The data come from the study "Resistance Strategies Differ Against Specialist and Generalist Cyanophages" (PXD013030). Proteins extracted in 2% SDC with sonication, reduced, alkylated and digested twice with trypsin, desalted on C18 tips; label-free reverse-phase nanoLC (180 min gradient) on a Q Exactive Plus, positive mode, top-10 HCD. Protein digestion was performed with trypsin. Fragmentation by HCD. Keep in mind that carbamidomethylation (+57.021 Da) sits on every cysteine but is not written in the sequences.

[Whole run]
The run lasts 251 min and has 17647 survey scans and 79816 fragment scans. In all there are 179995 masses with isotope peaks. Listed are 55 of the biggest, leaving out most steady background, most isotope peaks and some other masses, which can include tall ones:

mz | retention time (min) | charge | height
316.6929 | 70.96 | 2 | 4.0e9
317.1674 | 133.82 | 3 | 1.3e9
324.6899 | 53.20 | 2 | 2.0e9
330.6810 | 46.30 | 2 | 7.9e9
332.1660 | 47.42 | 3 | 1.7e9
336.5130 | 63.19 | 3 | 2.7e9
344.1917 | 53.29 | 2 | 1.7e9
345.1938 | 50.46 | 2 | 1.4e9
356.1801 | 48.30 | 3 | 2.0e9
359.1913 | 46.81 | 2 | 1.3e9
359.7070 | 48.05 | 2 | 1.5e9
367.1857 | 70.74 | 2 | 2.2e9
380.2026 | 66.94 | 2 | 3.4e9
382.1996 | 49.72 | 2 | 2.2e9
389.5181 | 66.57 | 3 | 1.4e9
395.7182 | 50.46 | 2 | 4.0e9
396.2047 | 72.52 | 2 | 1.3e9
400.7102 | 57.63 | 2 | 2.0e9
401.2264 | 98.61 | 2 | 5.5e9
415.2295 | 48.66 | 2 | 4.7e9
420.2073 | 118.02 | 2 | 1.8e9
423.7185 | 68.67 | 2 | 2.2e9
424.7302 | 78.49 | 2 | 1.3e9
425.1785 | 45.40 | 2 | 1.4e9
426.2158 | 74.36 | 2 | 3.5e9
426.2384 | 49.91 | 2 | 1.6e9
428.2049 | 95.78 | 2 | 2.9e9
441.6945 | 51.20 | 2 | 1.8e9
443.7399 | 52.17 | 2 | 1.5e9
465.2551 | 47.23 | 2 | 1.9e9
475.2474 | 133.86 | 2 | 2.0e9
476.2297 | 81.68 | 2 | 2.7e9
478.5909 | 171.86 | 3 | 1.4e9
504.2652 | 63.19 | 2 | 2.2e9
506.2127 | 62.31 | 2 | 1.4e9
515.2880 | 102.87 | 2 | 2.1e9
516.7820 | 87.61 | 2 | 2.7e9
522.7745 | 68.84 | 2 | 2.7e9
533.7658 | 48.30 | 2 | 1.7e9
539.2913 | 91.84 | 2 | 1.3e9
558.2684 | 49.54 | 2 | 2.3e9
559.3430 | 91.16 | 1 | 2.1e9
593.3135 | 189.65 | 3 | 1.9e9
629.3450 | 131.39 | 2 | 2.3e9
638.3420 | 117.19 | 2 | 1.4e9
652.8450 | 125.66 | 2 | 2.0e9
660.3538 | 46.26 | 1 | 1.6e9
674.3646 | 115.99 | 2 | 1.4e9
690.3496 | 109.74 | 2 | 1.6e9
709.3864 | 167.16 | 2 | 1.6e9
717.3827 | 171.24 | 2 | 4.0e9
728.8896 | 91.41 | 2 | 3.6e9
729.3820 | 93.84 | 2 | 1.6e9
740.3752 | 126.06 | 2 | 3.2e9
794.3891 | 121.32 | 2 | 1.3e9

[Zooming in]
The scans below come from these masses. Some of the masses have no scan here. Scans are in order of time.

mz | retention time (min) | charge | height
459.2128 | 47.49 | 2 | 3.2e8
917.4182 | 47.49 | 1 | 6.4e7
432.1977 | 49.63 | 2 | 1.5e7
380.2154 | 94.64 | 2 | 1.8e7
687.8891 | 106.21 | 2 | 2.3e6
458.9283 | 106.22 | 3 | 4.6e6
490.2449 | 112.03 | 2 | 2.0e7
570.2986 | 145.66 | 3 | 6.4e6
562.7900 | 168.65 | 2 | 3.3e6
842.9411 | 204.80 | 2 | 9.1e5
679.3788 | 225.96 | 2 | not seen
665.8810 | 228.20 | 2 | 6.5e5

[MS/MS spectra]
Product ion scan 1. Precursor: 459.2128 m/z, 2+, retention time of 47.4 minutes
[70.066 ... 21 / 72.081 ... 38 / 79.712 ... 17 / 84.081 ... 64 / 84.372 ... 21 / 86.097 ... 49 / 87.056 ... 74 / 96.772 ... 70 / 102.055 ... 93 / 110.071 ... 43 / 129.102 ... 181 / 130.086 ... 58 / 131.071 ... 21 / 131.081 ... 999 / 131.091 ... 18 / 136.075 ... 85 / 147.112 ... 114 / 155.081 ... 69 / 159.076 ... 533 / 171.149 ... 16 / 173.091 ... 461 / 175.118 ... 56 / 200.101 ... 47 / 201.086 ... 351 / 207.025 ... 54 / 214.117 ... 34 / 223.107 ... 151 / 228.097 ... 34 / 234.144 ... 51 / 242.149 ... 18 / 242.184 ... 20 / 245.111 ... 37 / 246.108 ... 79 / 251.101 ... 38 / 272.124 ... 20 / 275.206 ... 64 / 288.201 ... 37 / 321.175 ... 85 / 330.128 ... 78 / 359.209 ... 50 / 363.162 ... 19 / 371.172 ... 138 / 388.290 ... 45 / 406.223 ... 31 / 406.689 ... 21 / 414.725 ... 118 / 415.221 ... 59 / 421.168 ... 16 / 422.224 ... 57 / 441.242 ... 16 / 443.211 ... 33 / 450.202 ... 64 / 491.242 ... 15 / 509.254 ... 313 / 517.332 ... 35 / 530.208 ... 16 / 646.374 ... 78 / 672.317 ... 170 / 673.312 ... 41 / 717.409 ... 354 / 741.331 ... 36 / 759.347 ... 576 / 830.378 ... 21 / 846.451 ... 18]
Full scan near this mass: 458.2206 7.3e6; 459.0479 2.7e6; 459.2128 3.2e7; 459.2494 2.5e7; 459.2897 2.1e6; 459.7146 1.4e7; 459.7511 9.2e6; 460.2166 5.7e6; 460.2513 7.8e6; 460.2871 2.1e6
Possible identities:
1) SASYSTSSK (high, 99%)
Explained peaks:
131.08 a2
759.35 y7
159.08 b2
509.25 y5
129.10 y1-H2O
672.32 y6
223.11 internal SY-CO
371.17 y7-H2O^2
147.11 y1
136.08 imm(Y)
321.18 y3
246.11 b3
450.20 parent-H2O^2
84.08 imm(K-NH3)
130.09 y1-NH3
422.22 y4
234.14 y2
251.10 internal SY
741.33 y7-H2O
228.10 b3-H2O
830.38 y8
406.69 y8-H2O^2
491.24 y5-H2O

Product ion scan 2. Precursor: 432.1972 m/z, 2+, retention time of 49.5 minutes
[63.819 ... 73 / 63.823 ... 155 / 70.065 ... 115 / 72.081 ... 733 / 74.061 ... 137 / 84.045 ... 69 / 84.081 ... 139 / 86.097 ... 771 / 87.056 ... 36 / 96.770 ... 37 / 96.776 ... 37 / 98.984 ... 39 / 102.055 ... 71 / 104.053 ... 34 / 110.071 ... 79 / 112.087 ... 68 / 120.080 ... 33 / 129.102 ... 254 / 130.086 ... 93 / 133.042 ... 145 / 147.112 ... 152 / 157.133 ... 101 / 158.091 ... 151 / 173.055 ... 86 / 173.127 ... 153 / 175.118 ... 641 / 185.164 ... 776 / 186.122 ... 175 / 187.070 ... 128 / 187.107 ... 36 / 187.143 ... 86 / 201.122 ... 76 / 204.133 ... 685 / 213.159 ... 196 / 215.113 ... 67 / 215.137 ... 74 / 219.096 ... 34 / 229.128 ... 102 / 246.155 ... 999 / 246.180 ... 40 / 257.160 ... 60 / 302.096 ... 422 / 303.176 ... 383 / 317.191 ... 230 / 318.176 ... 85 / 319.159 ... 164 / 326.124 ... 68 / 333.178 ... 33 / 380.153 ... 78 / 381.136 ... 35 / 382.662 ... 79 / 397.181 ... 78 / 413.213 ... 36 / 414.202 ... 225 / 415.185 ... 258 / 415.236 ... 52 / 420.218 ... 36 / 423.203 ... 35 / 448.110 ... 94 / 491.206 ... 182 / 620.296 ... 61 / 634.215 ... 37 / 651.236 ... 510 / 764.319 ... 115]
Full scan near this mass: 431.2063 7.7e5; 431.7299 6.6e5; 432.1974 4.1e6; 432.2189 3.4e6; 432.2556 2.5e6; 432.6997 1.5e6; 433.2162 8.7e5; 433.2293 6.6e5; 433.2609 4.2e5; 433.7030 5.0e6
Possible identities:
1) VLCGDN[Deamidated]GK (high, 99%)
Explained peaks:
185.16 a2
86.10 imm(L/I)
72.08 imm(V)
204.13 y2
651.24 y6
129.10 y1-H2O
213.16 b2
491.21 y5
186.12 y2-H2O
319.16 y3
147.11 y1
133.04 imm(C(cam))
84.08 imm(K-NH3)
764.32 y7
448.11 internal CGDN[Deamidated]
130.09 y1-NH3
173.06 internal GD
382.66 y7^2
326.12 y6^2
634.22 y6-NH3
187.11 y2-NH3

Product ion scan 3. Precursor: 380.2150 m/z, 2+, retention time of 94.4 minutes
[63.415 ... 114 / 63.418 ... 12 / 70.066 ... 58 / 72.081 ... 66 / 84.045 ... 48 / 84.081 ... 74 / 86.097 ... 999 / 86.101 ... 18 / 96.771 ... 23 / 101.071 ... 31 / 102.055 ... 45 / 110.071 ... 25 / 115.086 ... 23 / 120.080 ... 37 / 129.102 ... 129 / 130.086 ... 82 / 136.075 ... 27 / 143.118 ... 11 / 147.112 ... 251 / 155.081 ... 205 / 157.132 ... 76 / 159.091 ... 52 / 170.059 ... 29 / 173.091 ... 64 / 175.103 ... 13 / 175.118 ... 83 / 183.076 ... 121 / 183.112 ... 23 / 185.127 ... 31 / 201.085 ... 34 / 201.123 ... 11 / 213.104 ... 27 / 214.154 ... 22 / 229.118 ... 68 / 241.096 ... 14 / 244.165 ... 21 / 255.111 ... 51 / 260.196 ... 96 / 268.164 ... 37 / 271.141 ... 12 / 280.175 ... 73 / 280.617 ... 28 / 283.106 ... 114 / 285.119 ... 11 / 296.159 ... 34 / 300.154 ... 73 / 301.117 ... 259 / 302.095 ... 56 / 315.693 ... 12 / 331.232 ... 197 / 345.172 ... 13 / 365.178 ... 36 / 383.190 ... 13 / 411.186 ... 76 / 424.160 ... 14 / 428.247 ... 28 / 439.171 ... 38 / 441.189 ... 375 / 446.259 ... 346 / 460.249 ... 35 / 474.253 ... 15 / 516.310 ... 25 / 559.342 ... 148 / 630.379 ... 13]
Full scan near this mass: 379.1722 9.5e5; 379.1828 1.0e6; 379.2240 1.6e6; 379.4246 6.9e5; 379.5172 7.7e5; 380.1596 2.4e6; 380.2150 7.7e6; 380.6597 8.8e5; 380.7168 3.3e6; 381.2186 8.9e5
Possible identities:
1) EALGEIK (high, 98%)
Explained peaks:
86.10 imm(L/I)
446.26 y4
147.11 y1
559.34 y5
129.10 y1-H2O
183.08 b2-H2O
260.20 y2
130.09 y1-NH3
157.13 internal AL-CO
84.08 imm(K-NH3)
280.18 y5^2
300.15 internal LGE
173.09 a2
84.05 imm(E-H2O)
102.06 a1
296.16 b3-H2O
201.09 b2
185.13 internal AL
428.25 y4-H2O
630.38 y6
315.69 y6^2

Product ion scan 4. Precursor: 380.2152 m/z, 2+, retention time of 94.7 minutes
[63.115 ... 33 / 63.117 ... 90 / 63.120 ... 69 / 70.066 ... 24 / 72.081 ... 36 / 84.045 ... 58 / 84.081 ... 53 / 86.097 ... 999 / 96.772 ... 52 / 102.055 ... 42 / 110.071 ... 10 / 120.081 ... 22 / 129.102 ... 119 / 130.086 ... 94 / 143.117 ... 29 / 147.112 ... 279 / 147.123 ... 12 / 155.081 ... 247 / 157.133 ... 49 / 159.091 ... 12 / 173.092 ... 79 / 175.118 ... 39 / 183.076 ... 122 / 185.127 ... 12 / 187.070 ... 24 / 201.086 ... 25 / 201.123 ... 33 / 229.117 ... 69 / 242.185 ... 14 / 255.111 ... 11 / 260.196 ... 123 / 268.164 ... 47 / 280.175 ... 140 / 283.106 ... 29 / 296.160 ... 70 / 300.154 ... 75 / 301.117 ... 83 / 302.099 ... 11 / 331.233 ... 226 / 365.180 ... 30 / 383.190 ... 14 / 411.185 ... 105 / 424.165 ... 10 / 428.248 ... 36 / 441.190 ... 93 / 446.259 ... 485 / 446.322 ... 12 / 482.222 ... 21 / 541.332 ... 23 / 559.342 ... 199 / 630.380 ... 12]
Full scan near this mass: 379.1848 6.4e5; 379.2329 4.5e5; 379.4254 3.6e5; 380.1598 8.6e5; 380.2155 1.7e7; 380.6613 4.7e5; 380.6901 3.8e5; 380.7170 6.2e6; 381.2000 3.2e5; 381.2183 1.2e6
Same precursor as scan 3 and at about the same time. The peaks in common include that scan's b2, y1, y2, y4, y5, y5^2 and y6.
Possible identities:
1) EALGEIK (fairly high, 95%)
Explained peaks:
86.10 imm(L/I)
446.26 y4
147.11 y1
559.34 y5
280.18 y5^2
260.20 y2
183.08 b2-H2O
129.10 y1-H2O
130.09 y1-NH3
173.09 a2
300.15 internal LGE
296.16 b3-H2O
84.05 imm(E-H2O)
84.08 imm(K-NH3)
157.13 internal AL-CO
102.06 a1
428.25 y4-H2O
201.09 b2
187.07 internal GE
541.33 y5-H2O
482.22 b5-H2O
242.19 y2-H2O
185.13 internal AL
630.38 y6

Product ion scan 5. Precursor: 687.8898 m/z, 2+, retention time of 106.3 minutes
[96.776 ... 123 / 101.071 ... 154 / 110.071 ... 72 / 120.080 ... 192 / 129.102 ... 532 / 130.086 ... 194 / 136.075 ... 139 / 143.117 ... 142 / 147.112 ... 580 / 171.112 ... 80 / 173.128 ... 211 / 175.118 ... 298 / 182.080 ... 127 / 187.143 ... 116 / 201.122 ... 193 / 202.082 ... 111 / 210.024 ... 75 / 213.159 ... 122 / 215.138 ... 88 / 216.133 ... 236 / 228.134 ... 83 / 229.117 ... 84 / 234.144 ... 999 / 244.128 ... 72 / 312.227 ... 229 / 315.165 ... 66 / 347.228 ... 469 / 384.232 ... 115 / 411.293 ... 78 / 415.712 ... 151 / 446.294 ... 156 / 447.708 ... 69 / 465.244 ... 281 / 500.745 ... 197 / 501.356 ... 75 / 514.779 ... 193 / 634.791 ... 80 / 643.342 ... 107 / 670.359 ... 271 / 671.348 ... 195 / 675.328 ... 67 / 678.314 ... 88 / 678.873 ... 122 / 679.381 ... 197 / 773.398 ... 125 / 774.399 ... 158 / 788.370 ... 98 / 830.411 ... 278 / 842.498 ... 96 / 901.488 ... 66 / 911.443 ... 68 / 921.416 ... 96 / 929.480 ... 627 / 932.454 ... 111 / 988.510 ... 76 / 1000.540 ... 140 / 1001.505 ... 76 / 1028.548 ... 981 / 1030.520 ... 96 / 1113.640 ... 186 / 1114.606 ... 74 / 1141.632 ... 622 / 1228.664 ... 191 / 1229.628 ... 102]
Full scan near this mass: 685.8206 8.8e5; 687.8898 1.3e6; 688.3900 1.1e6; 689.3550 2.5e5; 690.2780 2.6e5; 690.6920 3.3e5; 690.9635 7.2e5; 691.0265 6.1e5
Possible identities:
1) RVQPYEGVVISK (high, 99%)
Explained peaks:
234.14 y2
1028.55 b9
929.48 b8
1141.63 b10
147.11 y1
129.10 y1-H2O
347.23 y3
465.24 b8^2
830.41 b7
216.13 y2-H2O
312.23 internal VVI
173.13 internal IS-CO
679.38 parent-NH3^2
130.09 y1-NH3
514.78 b9^2
201.12 internal IS
1228.66 b11
1113.64 a10
446.29 y4
101.07 imm(Q)
415.71 b7^2
136.08 imm(Y)
773.40 b6
213.16 internal VI
384.23 b3
228.13 internal VQ
901.49 a8

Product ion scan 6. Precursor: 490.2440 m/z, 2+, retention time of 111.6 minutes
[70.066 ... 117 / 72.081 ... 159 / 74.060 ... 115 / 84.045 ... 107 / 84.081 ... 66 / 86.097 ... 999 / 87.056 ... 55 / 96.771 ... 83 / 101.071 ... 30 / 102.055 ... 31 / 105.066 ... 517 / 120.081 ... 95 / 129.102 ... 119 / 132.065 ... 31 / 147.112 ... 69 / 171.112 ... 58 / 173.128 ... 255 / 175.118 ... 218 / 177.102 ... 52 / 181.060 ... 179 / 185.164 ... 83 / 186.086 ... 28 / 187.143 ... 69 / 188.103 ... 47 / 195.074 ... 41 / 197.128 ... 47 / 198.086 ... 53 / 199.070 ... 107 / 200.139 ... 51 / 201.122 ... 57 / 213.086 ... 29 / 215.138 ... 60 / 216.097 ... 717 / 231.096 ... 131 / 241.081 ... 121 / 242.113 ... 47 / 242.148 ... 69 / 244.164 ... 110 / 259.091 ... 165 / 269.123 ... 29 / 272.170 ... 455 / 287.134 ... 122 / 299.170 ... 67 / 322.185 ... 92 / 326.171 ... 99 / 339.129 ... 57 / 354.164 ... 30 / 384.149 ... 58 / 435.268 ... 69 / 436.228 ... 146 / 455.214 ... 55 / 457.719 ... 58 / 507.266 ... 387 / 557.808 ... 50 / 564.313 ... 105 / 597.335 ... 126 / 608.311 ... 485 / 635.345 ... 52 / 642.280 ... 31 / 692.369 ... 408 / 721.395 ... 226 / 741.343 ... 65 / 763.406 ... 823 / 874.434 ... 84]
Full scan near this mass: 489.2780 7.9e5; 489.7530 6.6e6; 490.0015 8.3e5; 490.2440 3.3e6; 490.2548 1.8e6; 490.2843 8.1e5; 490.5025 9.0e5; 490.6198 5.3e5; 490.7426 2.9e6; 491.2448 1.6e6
Possible identities:
1) EELTANFR (high, 99%)
Explained peaks:
86.10 imm(L/I)
608.31 y5
507.27 y4
721.40 y6
175.12 y1
259.09 b2
436.23 y3
231.10 a2
241.08 b2-H2O
74.06 imm(T)
84.05 imm(E-H2O)
120.08 imm(F)
322.19 y2
455.21 b4-H2O
87.06 imm(N)
102.06 a1
354.16 b3-H2O
Apparently also in the isolation window: SQAGAELFR/2 at m/z 489.75, with b2 216.10, b3 287.13, y3 435.27, y4 564.31, y5 635.35, y6 692.37, y7 763.41

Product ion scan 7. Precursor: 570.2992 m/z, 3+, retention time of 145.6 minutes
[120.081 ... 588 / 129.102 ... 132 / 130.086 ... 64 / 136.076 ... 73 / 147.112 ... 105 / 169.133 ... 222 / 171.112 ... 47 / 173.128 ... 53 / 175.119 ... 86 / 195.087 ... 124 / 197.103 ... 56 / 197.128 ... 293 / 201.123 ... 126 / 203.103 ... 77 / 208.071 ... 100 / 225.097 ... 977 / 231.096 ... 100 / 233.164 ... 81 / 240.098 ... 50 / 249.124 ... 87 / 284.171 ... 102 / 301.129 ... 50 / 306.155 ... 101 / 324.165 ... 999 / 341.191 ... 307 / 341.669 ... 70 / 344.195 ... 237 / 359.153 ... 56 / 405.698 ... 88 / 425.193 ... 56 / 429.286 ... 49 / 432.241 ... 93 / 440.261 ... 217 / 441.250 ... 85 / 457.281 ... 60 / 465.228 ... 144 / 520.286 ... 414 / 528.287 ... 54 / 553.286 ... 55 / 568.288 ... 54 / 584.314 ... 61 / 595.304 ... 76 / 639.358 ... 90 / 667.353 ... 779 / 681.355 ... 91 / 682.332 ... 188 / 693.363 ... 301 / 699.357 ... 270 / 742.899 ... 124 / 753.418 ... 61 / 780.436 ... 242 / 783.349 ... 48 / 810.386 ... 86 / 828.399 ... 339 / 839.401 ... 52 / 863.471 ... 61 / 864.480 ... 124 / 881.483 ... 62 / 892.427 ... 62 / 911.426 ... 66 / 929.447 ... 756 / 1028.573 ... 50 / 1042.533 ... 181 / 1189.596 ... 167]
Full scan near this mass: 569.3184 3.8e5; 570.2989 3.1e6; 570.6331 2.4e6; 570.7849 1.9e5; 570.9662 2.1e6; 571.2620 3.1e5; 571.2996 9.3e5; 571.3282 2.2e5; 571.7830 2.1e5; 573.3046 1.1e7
Possible identities:
1) SHVPVFITEQMVGHK (high, 99%)
Explained peaks:
324.17 b3
225.10 b2
667.35 b6
929.45 y8
120.08 imm(F)
520.29 b5
828.40 y7
341.19 y3
693.36 y12^2
197.13 internal VP
699.36 y6
780.44 b7
344.20 internal PVF
169.13 internal VP-CO
440.26 y4
682.33 y6-NH3
1042.53 y9
1189.60 y10
465.23 y8^2
129.10 y1-H2O
195.09 internal GH
742.90 y13^2
147.11 y1
284.17 y2
306.16 b3-H2O
231.10 internal TE
432.24 b8-H2O^2
639.36 a6
405.70 y7-H2O^2
810.39 y7-H2O
441.25 b8^2
203.10 internal TE-CO
595.30 y10^2
341.67 y6-NH3^2
130.09 y1-NH3
881.48 b8
863.47 b8-H2O
457.28 internal PVFI
359.15 internal TEQ
425.19 internal MVGH
197.10 a2

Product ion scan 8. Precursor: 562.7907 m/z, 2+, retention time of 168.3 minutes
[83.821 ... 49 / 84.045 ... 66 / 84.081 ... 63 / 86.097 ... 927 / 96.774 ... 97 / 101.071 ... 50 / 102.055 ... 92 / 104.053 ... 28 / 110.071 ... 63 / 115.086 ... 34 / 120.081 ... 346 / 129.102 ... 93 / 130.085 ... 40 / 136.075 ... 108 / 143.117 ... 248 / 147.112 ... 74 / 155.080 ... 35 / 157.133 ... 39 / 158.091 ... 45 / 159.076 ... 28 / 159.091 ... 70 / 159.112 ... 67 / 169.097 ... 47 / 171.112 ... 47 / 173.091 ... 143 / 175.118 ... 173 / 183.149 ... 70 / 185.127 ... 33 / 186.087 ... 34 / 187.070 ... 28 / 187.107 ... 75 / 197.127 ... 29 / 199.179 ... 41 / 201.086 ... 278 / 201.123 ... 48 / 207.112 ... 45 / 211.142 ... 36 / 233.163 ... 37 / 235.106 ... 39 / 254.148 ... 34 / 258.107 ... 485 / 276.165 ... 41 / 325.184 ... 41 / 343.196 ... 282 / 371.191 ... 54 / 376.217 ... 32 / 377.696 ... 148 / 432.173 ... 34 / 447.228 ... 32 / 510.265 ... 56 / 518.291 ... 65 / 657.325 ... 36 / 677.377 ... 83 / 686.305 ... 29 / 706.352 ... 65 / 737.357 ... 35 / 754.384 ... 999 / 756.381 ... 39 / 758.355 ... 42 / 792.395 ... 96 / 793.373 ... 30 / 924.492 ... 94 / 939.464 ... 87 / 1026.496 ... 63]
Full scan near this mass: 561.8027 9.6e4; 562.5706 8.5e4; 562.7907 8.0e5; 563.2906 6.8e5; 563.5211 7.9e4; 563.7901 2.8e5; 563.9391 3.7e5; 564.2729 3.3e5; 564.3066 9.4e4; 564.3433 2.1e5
Possible identities:
1) AEGIPFTSFR (high, 99%)
Explained peaks:
754.38 y6
86.10 imm(L/I)
258.11 b3
120.08 imm(F)
343.20 a4
201.09 b2
143.12 internal GI-CO
175.12 y1
377.70 y6^2
173.09 a2
924.49 y8
102.06 imm(E)
183.15 internal IP-CO
84.05 imm(E-H2O)
510.27 y4
371.19 b4
171.11 internal GI
207.11 internal SF-CO
158.09 y1-NH3
235.11 internal SF
211.14 internal IP
737.36 y6-NH3
187.07 internal EG
159.08 internal EG-CO

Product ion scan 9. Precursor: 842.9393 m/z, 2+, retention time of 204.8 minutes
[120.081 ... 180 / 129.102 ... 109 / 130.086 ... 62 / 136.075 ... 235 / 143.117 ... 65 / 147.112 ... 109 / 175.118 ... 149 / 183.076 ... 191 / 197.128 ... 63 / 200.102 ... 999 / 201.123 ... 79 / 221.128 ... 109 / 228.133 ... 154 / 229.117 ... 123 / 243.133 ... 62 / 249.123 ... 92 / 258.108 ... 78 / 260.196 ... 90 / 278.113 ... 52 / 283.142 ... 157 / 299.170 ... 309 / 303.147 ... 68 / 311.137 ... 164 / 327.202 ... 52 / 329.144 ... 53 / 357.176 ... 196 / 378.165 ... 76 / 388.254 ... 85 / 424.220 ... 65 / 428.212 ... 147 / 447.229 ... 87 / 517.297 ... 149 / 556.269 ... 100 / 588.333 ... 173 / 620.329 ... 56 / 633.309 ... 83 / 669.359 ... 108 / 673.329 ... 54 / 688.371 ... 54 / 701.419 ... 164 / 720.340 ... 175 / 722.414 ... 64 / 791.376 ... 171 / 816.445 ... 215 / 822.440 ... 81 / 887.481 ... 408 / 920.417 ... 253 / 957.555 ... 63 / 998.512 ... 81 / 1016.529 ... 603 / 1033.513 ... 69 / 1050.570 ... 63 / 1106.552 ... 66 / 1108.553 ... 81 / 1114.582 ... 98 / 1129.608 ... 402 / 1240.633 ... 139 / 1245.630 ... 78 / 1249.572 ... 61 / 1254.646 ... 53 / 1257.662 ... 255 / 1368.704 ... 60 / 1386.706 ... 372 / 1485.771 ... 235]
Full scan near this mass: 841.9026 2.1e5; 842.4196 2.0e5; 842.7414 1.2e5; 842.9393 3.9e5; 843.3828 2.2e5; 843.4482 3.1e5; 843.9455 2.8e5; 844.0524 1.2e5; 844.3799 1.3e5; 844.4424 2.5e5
Possible identities:
1) AQVEQLEADLAEQLK (high, 99%)
Explained peaks:
200.10 b2
1016.53 y9
887.48 y8
1129.61 y10
1386.71 y12
299.17 b3
1257.66 y11
1485.77 y13
816.45 y7
357.18 internal QVE
183.08 b2-NH3
588.33 y5
701.42 y6
228.13 internal QV
517.30 y4
428.21 b4
1240.63 y11-NH3
229.12 internal VE
147.11 y1
129.10 y1-H2O
669.36 b6
556.27 b5
260.20 y2
388.25 y3
998.51 y9-H2O
201.12 internal VE-CO
258.11 internal EQ
130.09 y1-NH3
243.13 internal LE
1368.70 y12-H2O
620.33 y11-H2O^2
329.14 internal AEQ

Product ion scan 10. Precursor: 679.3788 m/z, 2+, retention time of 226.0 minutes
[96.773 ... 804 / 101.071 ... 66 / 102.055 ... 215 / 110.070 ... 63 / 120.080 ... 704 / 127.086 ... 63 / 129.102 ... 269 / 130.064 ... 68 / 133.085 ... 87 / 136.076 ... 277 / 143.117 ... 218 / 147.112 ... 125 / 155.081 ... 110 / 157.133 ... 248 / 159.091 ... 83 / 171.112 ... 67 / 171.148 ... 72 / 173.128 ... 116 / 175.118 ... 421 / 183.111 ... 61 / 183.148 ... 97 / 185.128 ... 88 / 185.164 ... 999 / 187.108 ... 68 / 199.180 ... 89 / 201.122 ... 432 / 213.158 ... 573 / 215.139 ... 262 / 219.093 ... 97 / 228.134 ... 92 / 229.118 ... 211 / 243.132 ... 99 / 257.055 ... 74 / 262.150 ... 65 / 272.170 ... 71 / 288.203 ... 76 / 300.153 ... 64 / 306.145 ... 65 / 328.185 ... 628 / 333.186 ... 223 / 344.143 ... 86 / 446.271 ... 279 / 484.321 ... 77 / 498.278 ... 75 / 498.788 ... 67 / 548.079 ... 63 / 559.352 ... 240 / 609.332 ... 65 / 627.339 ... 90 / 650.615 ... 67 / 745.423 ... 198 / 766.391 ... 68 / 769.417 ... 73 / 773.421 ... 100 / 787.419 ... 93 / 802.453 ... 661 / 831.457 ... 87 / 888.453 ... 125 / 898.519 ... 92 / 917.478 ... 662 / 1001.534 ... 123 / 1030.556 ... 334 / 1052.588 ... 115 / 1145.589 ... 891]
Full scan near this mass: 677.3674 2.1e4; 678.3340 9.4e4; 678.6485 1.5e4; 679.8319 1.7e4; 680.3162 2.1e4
Possible identities:
1) VLDLDGWLLASR (high, 99%)
Explained peaks:
185.16 a2
1145.59 y10
917.48 y8
802.45 y7
328.19 b3
213.16 b2
201.12 internal LD-CO
175.12 y1
1030.56 y9
446.27 y4
157.13 internal LA-CO
559.35 y5
333.19 y3
229.12 internal LD
185.13 internal LA
344.14 internal DLD
159.09 imm(W)
262.15 y2

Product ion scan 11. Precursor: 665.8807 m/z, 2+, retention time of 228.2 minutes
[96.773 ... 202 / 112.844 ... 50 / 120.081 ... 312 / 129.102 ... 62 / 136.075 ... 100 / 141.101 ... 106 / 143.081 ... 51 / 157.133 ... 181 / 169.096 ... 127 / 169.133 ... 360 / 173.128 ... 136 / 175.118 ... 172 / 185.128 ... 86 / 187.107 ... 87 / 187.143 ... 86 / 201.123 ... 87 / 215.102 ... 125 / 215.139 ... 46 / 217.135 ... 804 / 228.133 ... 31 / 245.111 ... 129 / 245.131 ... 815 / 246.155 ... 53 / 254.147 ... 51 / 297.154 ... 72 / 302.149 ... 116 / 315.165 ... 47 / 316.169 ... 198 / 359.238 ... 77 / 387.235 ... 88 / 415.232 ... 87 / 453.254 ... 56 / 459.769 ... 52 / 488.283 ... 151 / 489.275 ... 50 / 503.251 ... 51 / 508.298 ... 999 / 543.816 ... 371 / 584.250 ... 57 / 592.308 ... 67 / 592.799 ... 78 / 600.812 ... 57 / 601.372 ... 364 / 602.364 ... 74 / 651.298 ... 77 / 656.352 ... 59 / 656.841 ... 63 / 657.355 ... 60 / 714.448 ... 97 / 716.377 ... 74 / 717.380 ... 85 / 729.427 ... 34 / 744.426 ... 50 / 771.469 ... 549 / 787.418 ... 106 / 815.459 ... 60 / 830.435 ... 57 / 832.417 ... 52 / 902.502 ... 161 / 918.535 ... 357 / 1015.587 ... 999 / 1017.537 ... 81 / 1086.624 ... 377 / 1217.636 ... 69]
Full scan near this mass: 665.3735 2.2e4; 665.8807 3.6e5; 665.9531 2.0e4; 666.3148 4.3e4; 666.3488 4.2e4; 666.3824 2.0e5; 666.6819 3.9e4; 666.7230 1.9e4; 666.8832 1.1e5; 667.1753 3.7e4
Possible identities:
1) LMAPFGILEIAR (high, 99%)
Explained peaks:
1015.59 y9
508.30 y9^2
245.13 b2
217.14 a2
771.47 y7
1086.62 y10
543.82 y10^2
918.54 y8
120.08 imm(F)
316.17 b3
157.13 internal IA-CO
175.12 y1
488.28 y4
169.10 internal AP
302.15 internal PFG
141.10 internal AP-CO
714.45 y6
415.23 internal PFGI
185.13 internal IA
359.24 y3
657.36 internal PFGILE
246.16 y2
459.77 y8^2

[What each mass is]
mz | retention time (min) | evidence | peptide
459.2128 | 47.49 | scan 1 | SASYSTSSK
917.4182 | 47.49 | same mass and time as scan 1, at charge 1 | SASYSTSSK
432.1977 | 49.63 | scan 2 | VLCGDN[Deamidated]GK
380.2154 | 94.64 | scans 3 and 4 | EALGEIK
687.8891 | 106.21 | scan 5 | RVQPYEGVVISK
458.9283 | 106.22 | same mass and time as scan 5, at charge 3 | RVQPYEGVVISK
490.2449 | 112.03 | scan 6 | EELTANFR
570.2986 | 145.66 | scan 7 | SHVPVFITEQMVGHK
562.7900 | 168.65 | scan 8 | AEGIPFTSFR
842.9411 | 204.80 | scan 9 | AQVEQLEADLAEQLK
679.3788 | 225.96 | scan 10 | VLDLDGWLLASR
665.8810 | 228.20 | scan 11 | LMAPFGILEIAR